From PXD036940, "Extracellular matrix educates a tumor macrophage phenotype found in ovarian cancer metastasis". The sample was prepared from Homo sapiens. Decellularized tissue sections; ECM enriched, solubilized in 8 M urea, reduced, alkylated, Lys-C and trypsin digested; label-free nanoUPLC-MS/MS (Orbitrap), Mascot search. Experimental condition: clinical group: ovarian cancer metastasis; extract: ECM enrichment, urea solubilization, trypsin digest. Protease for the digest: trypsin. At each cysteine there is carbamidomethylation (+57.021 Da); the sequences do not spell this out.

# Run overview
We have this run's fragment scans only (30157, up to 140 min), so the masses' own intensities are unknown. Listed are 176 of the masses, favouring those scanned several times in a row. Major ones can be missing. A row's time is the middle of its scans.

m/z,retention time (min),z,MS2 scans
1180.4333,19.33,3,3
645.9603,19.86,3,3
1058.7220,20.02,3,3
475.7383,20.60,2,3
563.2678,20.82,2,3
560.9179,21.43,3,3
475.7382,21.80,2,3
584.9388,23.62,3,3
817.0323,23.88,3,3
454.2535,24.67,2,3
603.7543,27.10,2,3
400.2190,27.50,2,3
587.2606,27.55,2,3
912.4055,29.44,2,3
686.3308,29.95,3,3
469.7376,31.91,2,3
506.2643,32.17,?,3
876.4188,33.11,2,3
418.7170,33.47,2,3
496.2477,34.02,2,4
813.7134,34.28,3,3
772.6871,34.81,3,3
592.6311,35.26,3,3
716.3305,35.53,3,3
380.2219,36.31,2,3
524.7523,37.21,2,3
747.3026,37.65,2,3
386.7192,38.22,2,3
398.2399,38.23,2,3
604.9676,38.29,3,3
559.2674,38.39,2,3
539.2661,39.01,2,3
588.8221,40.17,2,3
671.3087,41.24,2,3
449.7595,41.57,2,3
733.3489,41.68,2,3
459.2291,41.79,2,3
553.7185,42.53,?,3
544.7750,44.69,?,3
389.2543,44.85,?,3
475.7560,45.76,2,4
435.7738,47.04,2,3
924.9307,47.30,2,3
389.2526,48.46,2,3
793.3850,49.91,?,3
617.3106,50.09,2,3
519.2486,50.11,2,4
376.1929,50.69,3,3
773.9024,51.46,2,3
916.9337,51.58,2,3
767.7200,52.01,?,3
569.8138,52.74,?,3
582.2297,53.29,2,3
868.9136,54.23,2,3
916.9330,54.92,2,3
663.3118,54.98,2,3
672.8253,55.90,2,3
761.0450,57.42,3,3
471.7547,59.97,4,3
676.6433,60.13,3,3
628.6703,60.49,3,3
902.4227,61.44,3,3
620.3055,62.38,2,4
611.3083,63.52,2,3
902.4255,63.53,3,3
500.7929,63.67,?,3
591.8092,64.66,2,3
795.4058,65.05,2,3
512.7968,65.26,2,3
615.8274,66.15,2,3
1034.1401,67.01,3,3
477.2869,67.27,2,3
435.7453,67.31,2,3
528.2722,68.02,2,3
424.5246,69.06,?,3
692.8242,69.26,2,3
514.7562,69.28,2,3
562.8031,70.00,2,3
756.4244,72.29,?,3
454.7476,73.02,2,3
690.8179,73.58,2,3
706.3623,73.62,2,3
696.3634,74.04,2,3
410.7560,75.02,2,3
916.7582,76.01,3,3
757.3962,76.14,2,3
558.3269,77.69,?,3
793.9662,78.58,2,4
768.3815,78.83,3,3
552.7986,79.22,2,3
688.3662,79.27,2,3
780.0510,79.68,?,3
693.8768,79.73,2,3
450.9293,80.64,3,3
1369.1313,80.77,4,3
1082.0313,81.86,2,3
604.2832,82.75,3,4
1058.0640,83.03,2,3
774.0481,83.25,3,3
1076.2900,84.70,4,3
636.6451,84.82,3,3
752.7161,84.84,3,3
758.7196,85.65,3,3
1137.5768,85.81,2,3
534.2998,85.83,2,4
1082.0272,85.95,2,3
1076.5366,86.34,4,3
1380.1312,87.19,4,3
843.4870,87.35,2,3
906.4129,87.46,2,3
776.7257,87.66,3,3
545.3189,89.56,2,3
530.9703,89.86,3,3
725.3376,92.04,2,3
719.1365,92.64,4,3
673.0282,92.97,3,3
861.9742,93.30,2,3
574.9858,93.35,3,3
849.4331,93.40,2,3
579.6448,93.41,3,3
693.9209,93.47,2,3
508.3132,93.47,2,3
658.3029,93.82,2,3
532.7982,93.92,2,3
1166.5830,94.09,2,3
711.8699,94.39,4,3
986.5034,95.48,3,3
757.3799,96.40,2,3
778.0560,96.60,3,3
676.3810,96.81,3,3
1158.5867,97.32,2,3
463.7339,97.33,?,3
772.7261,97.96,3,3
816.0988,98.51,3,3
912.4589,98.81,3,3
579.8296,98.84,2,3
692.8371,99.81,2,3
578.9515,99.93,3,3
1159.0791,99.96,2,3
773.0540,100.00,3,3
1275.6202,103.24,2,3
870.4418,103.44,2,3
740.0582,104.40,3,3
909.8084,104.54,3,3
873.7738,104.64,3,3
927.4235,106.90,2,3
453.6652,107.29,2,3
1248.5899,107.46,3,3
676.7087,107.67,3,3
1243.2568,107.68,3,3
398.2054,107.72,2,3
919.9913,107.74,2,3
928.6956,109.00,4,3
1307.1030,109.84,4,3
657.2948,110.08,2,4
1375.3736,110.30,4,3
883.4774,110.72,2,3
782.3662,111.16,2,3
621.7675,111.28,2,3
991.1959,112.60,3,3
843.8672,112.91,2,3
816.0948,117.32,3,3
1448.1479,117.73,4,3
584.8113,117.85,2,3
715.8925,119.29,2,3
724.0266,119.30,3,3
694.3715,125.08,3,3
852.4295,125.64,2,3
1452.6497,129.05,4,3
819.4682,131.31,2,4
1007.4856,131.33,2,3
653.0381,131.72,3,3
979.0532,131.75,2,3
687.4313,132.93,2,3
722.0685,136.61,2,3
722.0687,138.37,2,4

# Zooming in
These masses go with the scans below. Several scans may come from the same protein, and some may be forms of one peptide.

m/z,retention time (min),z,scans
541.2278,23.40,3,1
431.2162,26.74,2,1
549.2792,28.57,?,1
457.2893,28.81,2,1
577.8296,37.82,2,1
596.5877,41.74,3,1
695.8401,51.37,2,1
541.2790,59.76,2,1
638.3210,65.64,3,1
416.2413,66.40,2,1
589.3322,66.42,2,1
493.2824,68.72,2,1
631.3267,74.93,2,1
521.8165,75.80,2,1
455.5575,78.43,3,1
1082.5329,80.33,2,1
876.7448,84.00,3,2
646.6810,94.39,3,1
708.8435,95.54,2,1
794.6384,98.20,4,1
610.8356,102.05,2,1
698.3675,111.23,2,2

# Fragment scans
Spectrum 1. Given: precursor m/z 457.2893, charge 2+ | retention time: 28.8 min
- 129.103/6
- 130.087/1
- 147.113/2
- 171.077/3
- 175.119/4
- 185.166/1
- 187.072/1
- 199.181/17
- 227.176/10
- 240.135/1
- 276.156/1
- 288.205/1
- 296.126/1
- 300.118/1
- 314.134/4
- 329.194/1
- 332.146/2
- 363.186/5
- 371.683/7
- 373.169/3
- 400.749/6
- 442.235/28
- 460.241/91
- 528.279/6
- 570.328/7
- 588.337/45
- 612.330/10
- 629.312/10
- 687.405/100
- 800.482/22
Ions assigned: 147.113 [y1+ +K], 276.156 [y2+ +E], 363.186 [y3+ +S], 460.241 [y4+ +P], 588.337 [y5+ +K], 687.405 [y6+ +V], 800.482 [y7+ +L], 400.749 [y7++], 227.176 [b2+ +LL], 129.103 [y1-H2O+], 130.087 [y1-NH3+], 442.235 [y4-H2O+], 570.328 [y5-H2O+], 199.181 [a2+], 296.126 [internal PSE-H2O], 314.134 [internal PSE]
Match: LLVKPSEK (confident, 99%)
Protein: Platelet glycoprotein 4 (CD36, P16671)

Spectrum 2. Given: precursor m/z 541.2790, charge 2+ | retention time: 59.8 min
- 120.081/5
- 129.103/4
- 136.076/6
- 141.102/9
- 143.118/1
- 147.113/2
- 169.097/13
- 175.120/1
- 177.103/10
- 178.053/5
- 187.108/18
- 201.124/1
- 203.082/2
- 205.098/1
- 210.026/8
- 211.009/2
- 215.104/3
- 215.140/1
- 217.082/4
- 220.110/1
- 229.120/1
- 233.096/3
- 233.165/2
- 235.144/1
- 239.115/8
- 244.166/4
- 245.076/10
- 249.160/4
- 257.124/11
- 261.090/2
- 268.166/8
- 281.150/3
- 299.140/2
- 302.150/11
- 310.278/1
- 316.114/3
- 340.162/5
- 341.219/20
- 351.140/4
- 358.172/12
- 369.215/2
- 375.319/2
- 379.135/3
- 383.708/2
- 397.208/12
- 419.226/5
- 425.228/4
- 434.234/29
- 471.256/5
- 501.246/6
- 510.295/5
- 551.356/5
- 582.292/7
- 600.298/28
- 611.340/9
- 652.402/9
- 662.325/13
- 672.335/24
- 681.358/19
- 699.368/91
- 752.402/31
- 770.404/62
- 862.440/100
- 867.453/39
Ions assigned: 257.124 [y2+ +HT], 358.172 [y3+ +T], 471.256 [y4+ +I], 600.298 [y5+ +E], 699.368 [y6+ +V], 770.404 [y7+ +A], 867.453 [y8+ +P], 434.234 [y8++], 215.104 [b2+ +DV], 239.115 [y2-H2O+], 340.162 [y3-H2O+], 582.292 [y5-H2O+], 681.358 [y6-H2O+], 425.228 [y8-H2O++], 187.108 [a2+], 141.102 [internal PA-CO], 169.097 [internal PA], 201.124 [internal VE-CO], 215.140 [internal IT], 229.120 [internal VE], 268.166 [internal VPA], 397.208 [internal PAVE], 510.295 [internal PAVEI], 611.340 [internal PAVEIT]
Match: DVPAVEITHT (confident, 99%)
Protein: Amine oxidase [flavin-containing] A (MAOA, P21397)

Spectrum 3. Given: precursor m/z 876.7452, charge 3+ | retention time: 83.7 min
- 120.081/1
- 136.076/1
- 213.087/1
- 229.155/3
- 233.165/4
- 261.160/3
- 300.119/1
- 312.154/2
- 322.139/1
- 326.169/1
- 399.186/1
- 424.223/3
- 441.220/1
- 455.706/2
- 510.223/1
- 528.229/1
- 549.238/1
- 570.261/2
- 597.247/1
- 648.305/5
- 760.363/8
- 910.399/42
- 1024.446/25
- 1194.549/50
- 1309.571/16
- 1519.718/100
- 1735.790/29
Ions assigned: 441.220 [y3+ +EHR], 570.261 [y4+ +E], 910.399 [y7+ +PNE], 455.706 [y7++], 1024.446 [y8+ +N], 1194.549 [y10+ +GL], 1309.571 [y11+ +D], 1519.718 [y13+ +PI], 760.363 [y13++], 1735.790 [y15+ +SE], 261.160 [b2+ +FL], 424.223 [b3+ +Y], 233.165 [a2+], 213.087 [internal PD], 300.119 [internal SPD], 312.154 [internal PDV], 322.139 [internal YAS], 326.169 [internal PID], 399.186 [internal SPDV], 528.229 [internal PDVSE], 120.081 [immonium F], 136.076 [immonium Y]
Match: FLYASPDVSEPIDGLNPNEEEHR (probable, 90%)
Protein: Platelet glycoprotein 4 (CD36, P16671)

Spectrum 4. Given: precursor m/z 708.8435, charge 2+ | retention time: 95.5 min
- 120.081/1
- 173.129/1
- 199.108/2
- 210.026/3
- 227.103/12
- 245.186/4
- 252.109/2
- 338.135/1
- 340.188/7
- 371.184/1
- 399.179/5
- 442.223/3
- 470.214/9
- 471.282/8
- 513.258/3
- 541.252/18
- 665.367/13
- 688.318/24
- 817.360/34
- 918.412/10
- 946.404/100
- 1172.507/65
Ions assigned: 245.186 [y2+ +LL], 471.282 [y4+ +PE], 252.109 [b3+ +GGH], 399.179 [b4+ +F], 470.214 [b5+ +A], 541.252 [b6+ +A], 688.318 [b7+ +F], 817.360 [b8+ +E], 946.404 [b9+ +E], 1172.507 [b11+ +PE], 371.184 [a4+], 513.258 [a6+], 918.412 [a9+], 199.108 [internal EP-CO], 227.103 [internal EP], 340.188 [internal PEL], 120.081 [immonium F]
Match: GGHFAAFEEPELL (confident, 99%)
Protein: Epoxide hydrolase 1 (EPHX1, P07099)

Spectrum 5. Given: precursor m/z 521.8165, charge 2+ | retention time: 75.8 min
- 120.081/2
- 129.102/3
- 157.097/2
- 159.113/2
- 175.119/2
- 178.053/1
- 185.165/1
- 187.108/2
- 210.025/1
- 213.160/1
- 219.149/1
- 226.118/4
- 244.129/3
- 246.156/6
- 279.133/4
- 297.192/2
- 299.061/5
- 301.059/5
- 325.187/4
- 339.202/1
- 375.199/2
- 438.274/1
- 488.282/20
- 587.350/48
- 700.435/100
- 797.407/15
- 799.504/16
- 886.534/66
Ions assigned: 175.119 [y1+ +R], 246.156 [y2+ +A], 375.199 [y3+ +E], 488.282 [y4+ +L], 587.350 [y5+ +V], 700.435 [y6+ +L], 799.504 [y7+ +V], 886.534 [y8+ +S], 157.097 [b2+ +GV], 244.129 [b3+ +S], 226.118 [b3-H2O+], 325.187 [b4-H2O+], 438.274 [b5-H2O+], 129.102 [a2+], 159.113 [internal VS-CO], 185.165 [internal VL-CO], 187.108 [internal VS], 213.160 [internal VL]
Match: GVSVLVLEAR (confident, 99%)
Protein: Amine oxidase [flavin-containing] A (MAOA, P21397)

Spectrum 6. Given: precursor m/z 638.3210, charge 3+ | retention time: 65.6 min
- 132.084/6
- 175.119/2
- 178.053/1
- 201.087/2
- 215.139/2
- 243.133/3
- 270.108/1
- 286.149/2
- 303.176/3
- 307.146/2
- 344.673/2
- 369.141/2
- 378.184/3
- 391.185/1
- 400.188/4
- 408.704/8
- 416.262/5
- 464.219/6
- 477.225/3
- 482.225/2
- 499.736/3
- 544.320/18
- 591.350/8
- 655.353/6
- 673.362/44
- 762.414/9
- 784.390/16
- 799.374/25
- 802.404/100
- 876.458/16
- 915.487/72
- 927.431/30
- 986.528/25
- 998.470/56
Ions assigned: 175.119 [y1+ +R], 303.176 [y2+ +Q], 416.262 [y3+ +L], 544.320 [y4+ +Q], 673.362 [y5+ +E], 802.404 [y6+ +E], 915.487 [y7+ +L], 986.528 [y8+ +A], 243.133 [b2+ +LE], 799.374 [b7+], 400.188 [b7++], 927.431 [b8+ +Q], 464.219 [b8++], 998.470 [b9+ +A], 499.736 [b9++], 286.149 [y2-NH3+], 655.353 [y5-H2O+], 784.390 [y6-H2O+], 391.185 [b7-H2O++], 215.139 [a2+]
Match: LEFHGSQQALEEQLQR (confident, 99%)
Protein: Probable D-lactate dehydrogenase, mitochondrial (LDHD, Q86WU2)

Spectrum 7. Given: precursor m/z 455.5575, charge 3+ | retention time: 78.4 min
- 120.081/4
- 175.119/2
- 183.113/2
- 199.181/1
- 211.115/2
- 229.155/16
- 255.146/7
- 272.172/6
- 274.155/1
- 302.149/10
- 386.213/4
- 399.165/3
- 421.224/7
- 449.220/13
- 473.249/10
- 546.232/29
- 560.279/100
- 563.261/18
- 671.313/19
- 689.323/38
Ions assigned: 175.119 [y1+ +R], 272.172 [y2+ +P], 386.213 [y3+ +N], 473.249 [y4+ +S], 560.279 [y5+ +S], 689.323 [y6+ +E], 302.149 [b3+ +PGF], 449.220 [b4+ +F], 563.261 [b5+ +N], 255.146 [y2-NH3+], 671.313 [y6-H2O+], 546.232 [b5-NH3+], 274.155 [a3+], 421.224 [a4+], 120.081 [immonium F]
Match: PGFFNLESSNPR (confident, 99%)
Protein: Laminin subunit gamma-1 (LAMC1, P11047)

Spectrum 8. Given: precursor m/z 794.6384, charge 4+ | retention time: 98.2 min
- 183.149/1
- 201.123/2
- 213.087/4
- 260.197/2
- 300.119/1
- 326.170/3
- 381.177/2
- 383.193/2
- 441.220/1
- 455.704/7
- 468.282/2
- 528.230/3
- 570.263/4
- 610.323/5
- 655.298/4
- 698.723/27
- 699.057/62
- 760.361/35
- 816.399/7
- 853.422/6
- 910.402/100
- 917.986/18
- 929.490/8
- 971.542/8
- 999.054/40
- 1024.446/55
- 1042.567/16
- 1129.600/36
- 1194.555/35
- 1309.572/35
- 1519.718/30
Against scan 3, the neutral mass is about 547.31 Da heavier. Recurring here: that scan's y4+, y7+, y7++, y8+, y10+, y11+, y13+ and y13++. Shifted by that mass: that scan's b3+ to 971.542 (b8+ here).
Ions assigned: 441.220 [y3+ +EHR], 570.263 [y4+ +E], 910.402 [y7+ +PNE], 455.704 [y7++], 1024.446 [y8+ +N], 1194.555 [y10+ +GL], 1309.572 [y11+ +D], 655.298 [y11++], 1519.718 [y13+ +PI], 760.361 [y13++], 201.123 [b2+ +IS], 971.542 [b8+], 1042.567 [b9+ +A], 1129.600 [b10+ +S], 213.087 [internal PD], 300.119 [internal SPD], 326.170 [internal PID], 383.193 [internal PIDG], 528.230 [internal PDVSE], 610.323 [internal PIDGLN]
Match: ISLPHFLYASPDVSEPIDGLNPNEEEHR (probable, 90%)
Protein: Platelet glycoprotein 4 (CD36, P16671)

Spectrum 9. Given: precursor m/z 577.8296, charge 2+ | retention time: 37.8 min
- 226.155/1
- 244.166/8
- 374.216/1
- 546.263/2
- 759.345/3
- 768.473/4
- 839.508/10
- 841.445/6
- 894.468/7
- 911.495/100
Ions assigned: no assignments
Match: not identified

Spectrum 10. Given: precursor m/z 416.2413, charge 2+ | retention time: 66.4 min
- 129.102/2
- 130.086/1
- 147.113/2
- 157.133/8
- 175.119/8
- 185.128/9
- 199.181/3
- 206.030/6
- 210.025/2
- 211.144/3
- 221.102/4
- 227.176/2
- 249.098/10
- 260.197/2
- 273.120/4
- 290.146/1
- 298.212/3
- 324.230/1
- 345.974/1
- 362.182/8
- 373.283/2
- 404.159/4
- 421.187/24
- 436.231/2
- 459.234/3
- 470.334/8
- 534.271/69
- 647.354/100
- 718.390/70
Ions assigned: 175.119 [y1+ +R], 290.146 [y2+ +D], 421.187 [y3+ +M], 534.271 [y4+ +L], 647.354 [y5+ +I], 718.390 [y6+ +A], 185.128 [b2+ +LA], 298.212 [b3+ +I], 273.120 [y2-NH3+], 404.159 [y3-NH3+], 157.133 [a2+], 199.181 [internal IL-CO], 227.176 [internal IL]
Match: LAILMDR (confident, 99%)
Protein: Succinate--CoA ligase [GDP-forming] subunit beta, mitochondrial (SUCLG2, Q96I99)

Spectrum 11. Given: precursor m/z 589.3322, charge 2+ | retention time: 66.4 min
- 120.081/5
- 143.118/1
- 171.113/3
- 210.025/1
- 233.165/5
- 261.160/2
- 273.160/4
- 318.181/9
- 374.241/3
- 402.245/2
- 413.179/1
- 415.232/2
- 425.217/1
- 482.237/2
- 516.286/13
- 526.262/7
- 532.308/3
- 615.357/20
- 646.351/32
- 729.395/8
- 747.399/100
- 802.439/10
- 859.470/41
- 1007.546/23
Ions assigned: 374.241 [y4+], 747.399 [y9+], 1007.546 [y11+ +FI], 171.113 [b2+ +VA], 318.181 [b3+ +F], 532.308 [b5+ +IT], 646.351 [b7+ +GG], 729.395 [y9-H2O+], 143.118 [a2+], 233.165 [internal FI-CO], 261.160 [internal FI], 120.081 [immonium F]
Match: VAFITGGGTGLGK (confident, 99%)
Protein: 2,4-dienoyl-CoA reductase [(3E)-enoyl-CoA-producing], mitochondrial (DECR1, Q16698)

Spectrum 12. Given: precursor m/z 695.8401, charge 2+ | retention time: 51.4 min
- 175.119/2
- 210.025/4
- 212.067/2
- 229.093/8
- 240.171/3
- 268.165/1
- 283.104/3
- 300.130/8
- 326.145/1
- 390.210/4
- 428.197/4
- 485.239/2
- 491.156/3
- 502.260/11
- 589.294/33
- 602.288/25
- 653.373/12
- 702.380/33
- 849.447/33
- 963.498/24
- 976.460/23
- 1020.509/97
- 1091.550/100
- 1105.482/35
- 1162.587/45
Ions assigned: 175.119 [y1+ +R], 502.260 [y4+ +PTE], 589.294 [y5+ +S], 702.380 [y6+ +I], 849.447 [y7+ +F], 963.498 [y8+ +N], 1020.509 [y9+ +G], 1091.550 [y10+ +A], 1162.587 [y11+ +A], 229.093 [b2+ +NN], 300.130 [b3+ +A], 485.239 [y4-NH3+], 212.067 [b2-NH3+], 283.104 [b3-NH3+]
Match: NNAAGNFISPTER (confident, 99%)
Protein: 2,4-dienoyl-CoA reductase [(3E)-enoyl-CoA-producing], mitochondrial (DECR1, Q16698)

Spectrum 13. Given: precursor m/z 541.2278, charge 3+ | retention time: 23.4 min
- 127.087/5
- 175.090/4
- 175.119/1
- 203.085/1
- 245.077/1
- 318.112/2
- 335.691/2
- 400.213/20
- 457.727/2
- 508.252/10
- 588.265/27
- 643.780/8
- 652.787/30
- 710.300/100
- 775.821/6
Ions assigned: 175.119 [y1+ +R], 335.691 [y6++], 400.213 [y7++ +E], 457.727 [y8++ +D], 508.252 [y9++ +T], 588.265 [y10++ +C], 652.787 [y11++ +E], 710.300 [y12++ +D], 775.821 [y13++ +M], 203.085 [b2+ +AM], 318.112 [b3+ +D], 643.780 [y11-H2O++], 175.090 [a2+], 245.077 [internal DE]
Match: AMDECTDEGGRPQR (confident, 99%)
Protein: Laminin subunit gamma-1 (LAMC1, P11047)

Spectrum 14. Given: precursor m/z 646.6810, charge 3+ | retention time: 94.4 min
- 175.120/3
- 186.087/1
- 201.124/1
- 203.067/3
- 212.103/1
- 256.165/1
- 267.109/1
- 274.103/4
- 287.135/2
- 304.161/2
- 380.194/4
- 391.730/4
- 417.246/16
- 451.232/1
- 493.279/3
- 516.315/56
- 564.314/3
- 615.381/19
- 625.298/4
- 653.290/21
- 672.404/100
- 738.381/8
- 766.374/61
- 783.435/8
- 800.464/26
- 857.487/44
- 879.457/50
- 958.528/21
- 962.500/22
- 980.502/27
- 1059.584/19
Ions assigned: 175.120 [y1+ +R], 304.161 [y2+ +E], 417.246 [y3+ +L], 516.315 [y4+ +V], 615.381 [y5+ +V], 672.404 [y6+ +G], 800.464 [y7+ +Q], 857.487 [y8+ +G], 958.528 [y9+ +T], 1059.584 [y10+ +T], 203.067 [b2+ +SD], 274.103 [b3+ +A], 653.290 [b6+ +LEH], 766.374 [b7+ +L], 879.457 [b8+ +L], 980.502 [b9+ +T], 287.135 [y2-NH3+], 783.435 [y7-NH3+], 391.730 [y7-H2O++], 962.500 [b9-H2O+], 625.298 [a6+], 738.381 [a7+], 186.087 [internal GQ], 256.165 [internal GVV], 267.109 [internal EH], 380.194 [internal LEH], 451.232 [internal ALEH], 493.279 [internal LEHL]
Match: SDALEHLLTTGQGVVLER (confident, 99%)
Protein: NADH dehydrogenase [ubiquinone] 1 alpha subcomplex subunit 10, mitochondrial (NDUFA10, O95299)

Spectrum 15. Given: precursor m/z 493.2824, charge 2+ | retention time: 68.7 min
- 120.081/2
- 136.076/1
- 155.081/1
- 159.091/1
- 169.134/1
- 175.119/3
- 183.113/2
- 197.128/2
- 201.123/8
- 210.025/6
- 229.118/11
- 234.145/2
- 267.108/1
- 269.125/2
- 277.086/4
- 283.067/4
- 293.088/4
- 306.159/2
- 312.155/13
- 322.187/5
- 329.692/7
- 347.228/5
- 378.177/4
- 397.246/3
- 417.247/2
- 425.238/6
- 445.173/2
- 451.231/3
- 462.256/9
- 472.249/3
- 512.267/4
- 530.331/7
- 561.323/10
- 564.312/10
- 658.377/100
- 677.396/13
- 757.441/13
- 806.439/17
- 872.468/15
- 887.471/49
Ions assigned: 234.145 [y2+ +SK], 347.228 [y3+ +L], 462.256 [y4+ +D], 561.323 [y5+ +V], 658.377 [y6+ +P], 329.692 [y6++], 757.441 [y7+ +V], 872.468 [y8+ +D], 229.118 [b2+ +LD], 425.238 [b4+ +VP], 201.123 [a2+], 397.246 [a4+], 169.134 [internal VP-CO], 197.128 [internal VP], 312.155 [internal DVP], 512.267 [internal PVDLS]
Match: LDVPVDLSK (confident, 99%)
Protein: Lon protease homolog, mitochondrial (LONP1, P36776)

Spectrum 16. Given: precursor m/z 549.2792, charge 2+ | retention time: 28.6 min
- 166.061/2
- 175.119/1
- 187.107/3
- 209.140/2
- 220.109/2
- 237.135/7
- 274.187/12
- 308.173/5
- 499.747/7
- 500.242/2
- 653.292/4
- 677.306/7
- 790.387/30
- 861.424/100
Ions assigned: 175.119 [y1+ +R], 274.187 [y2+ +V], 677.306 [y5+ +QCD], 790.387 [y6+ +I], 861.424 [y7+ +A], 499.747 [y8++ +H], 237.135 [b2+ +VH], 308.173 [b3+ +A], 209.140 [a2+]
Match: VHAIQCDVR (confident, 99%)
Protein: 2,4-dienoyl-CoA reductase [(3E)-enoyl-CoA-producing], mitochondrial (DECR1, Q16698)

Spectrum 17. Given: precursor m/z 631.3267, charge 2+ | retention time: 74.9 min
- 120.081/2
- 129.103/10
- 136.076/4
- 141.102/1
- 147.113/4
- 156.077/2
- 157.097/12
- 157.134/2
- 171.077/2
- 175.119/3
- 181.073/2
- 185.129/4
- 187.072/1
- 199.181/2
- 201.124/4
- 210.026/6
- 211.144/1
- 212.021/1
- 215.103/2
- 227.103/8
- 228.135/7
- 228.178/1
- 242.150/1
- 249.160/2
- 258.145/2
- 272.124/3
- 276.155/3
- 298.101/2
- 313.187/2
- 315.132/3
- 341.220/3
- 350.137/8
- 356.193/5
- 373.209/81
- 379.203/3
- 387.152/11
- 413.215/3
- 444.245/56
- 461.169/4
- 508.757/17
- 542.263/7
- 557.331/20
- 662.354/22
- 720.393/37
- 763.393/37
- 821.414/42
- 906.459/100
Ions assigned: 147.113 [y1+ +K], 276.155 [y2+ +E], 373.209 [y3+ +P], 444.245 [y4+ +A], 557.331 [y5+ +I], 720.393 [y6+ +Y], 906.459 [y8+ +GE], 157.097 [b1+ +(+43.01)-L], 228.135 [b2+ +A], 356.193 [b3+ +Q], 413.215 [b4+ +G], 542.263 [b5+ +E], 258.145 [y2-H2O+], 508.757 [y9-H2O++], 129.103 [a1+], 157.134 [internal IA-CO], 185.129 [internal IA], 187.072 [internal GE], 227.103 [internal PE], 315.132 [internal QGE], 350.137 [internal GEY], 136.076 [immonium Y]
Match: (+43.01)-LAQGEYIAPEK (probable, 90%)
Protein: Long-chain-fatty-acid--CoA ligase 1 (ACSL1, P33121) (or a close relative)

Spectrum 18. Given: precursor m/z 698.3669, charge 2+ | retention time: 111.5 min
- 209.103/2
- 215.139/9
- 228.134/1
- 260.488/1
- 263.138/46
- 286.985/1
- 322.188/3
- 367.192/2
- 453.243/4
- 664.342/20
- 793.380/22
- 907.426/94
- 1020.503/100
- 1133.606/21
Ions assigned: 263.138 [y2+ +PF], 209.103 [b2+ +AH], 322.188 [b3+ +L], 664.342 [b6+ +NDL], 793.380 [b7+ +E], 907.426 [b8+ +N], 1020.503 [b9+ +I], 228.134 [internal LN]
Match: AHLNDLENIIPF (confident, 99%)
Protein: Microsomal glutathione S-transferase 1 (MGST1, P10620)

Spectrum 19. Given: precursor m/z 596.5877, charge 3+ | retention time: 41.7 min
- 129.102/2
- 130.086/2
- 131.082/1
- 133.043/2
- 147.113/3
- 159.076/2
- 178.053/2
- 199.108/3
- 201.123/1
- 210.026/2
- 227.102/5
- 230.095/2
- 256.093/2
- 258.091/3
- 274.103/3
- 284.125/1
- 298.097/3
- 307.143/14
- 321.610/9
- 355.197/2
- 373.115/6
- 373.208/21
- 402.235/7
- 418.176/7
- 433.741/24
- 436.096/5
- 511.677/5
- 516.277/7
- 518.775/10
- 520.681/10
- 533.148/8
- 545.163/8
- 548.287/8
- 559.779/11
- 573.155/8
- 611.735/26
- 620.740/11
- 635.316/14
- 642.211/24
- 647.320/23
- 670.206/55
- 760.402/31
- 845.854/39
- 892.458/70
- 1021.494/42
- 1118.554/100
Ions assigned: 147.113 [y1+ +K], 307.143 [y2+ +C], 548.287 [y4+ +LQ], 635.316 [y5+ +S], 892.458 [y8+ +GSL], 1021.494 [y9+ +E], 1118.554 [y10+ +P], 559.779 [y10++], 845.854 [y14++], 258.091 [b2+ +PC], 373.115 [b3+ +D], 533.148 [b4+ +C], 670.206 [b5+ +H], 520.681 [b9++], 620.740 [b11++ +LS], 129.102 [y1-H2O+], 130.086 [y1-NH3+], 418.176 [y3-NH3+], 511.677 [b9-H2O++], 611.735 [b11-H2O++], 230.095 [a2+], 642.211 [a5+], 199.108 [internal PE-CO], 201.123 [internal SL], 227.102 [internal PE], 256.093 [internal EGS-H2O], 274.103 [internal EGS], 284.125 [internal PEG], 298.097 [internal CH], 436.096 [internal CDC], 573.155 [internal CDCH], 133.043 [immonium C(cam)]
Match: PCDCHPEGSLSLQCK (confident, 99%)
Protein: Laminin subunit gamma-1 (LAMC1, P11047)

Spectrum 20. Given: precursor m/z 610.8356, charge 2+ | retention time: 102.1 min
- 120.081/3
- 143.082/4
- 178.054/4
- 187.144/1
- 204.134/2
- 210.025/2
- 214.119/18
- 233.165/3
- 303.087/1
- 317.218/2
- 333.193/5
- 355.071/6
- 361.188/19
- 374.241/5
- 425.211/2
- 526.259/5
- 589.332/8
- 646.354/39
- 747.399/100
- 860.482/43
Against scan 11, this peptide measures about 43.01 Da heavier. The peaks in common include scan 11's y4+ and y9+. Shifted by that mass: scan 11's b2+ to 214.119, b3+ to 361.188.
Ions assigned: 204.134 [y2+ +GK], 317.218 [y3+ +L], 374.241 [y4+ +G], 589.332 [y7+ +GGT], 646.354 [y8+ +G], 747.399 [y9+ +T], 860.482 [y10+ +I], 143.082 [b1+ +(+43.01)-V], 214.119 [b2+ +A], 361.188 [b3+ +F], 333.193 [a3+], 120.081 [immonium F]
Match: (+43.01)-VAFITGGGTGLGK (probable, 85%)
Protein: 2,4-dienoyl-CoA reductase [(3E)-enoyl-CoA-producing], mitochondrial (DECR1, Q16698)

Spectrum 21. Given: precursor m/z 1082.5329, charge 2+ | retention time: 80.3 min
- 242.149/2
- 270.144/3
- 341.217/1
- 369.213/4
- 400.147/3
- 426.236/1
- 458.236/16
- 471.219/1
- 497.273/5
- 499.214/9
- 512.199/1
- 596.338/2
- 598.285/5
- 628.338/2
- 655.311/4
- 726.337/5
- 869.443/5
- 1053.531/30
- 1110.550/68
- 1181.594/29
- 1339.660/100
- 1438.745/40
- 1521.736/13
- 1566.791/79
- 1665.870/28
Ions assigned: 1438.745 [y13+], 1566.791 [y14+ +Q], 1665.870 [y15+ +V], 499.214 [b5+], 598.285 [b6+ +V], 726.337 [b7+ +Q], 1181.594 [b11+], 471.219 [a5+]
Match: GQPDTVQDALRFTM(+15.99)DVIGGK (possible, 40%)

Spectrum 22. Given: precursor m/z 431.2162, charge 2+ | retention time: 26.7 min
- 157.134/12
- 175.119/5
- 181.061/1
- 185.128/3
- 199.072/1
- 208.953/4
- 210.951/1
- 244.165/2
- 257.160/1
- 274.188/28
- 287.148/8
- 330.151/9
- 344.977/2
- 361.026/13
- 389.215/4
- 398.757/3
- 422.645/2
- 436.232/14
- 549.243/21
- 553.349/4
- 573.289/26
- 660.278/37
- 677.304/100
Against scan 16, this peptide measures about 236.13 Da lighter. Recurring here: that scan's y1+, y2+ and y5+.
Ions assigned: 175.119 [y1+ +R], 274.188 [y2+ +V], 389.215 [y3+ +D], 549.243 [y4+ +C], 677.304 [y5+ +Q], 185.128 [b2+ +AI], 257.160 [y2-NH3+], 660.278 [y5-NH3+], 330.151 [y5-H2O++], 157.134 [a2+]
Match: AIQCDVR (confident, 99%)
Protein: 2,4-dienoyl-CoA reductase [(3E)-enoyl-CoA-producing], mitochondrial (DECR1, Q16698)

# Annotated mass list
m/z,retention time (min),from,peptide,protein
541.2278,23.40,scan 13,AMDECTDEGGRPQR,LAMC1
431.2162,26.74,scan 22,AIQCDVR,DECR1
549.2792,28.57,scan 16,VHAIQCDVR,DECR1
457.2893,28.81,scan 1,LLVKPSEK,CD36
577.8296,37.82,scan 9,not assigned,-
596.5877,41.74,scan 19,PCDCHPEGSLSLQCK,LAMC1
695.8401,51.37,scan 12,NNAAGNFISPTER,DECR1
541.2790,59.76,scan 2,DVPAVEITHT,MAOA
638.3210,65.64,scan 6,LEFHGSQQALEEQLQR,LDHD
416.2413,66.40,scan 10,LAILMDR,SUCLG2
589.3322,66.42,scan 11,VAFITGGGTGLGK,DECR1
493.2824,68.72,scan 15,LDVPVDLSK,LONP1
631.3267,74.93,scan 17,(+43.01)-LAQGEYIAPEK,ACSL1 (or a close relative)
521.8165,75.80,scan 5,GVSVLVLEAR,MAOA
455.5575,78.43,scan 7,PGFFNLESSNPR,LAMC1
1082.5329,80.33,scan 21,GQPDTVQDALRFTM(+15.99)DVIGGK (only a guess),-
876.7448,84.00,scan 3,FLYASPDVSEPIDGLNPNEEEHR,CD36
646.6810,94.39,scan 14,SDALEHLLTTGQGVVLER,NDUFA10
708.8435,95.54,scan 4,GGHFAAFEEPELL,EPHX1
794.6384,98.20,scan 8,ISLPHFLYASPDVSEPIDGLNPNEEEHR,CD36
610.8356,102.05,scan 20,(+43.01)-VAFITGGGTGLGK,DECR1
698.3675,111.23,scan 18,AHLNDLENIIPF,MGST1

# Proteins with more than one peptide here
- Scans 1, 3 and 8: 3 peptides of Platelet glycoprotein 4 (CD36, P16671). These scans cover residues 341-368 and 391-398 of its 472 residues.
- Scans 2 and 5: 2 peptides of Amine oxidase [flavin-containing] A (MAOA, P21397). These scans cover residues 36-45 and 480-489 of its 527 residues.
- Scans 7, 13 and 19: 3 peptides of Laminin subunit gamma-1 (LAMC1, P11047). These scans cover residues 36-49, 479-490 and 982-996 of its 1609 residues.
- Scans 11, 12, 16, 20 and 22: 4 peptides of 2,4-dienoyl-CoA reductase [(3E)-enoyl-CoA-producing], mitochondrial (DECR1, Q16698). These scans cover residues 61-73, 111-119 and 143-155 of its 335 residues.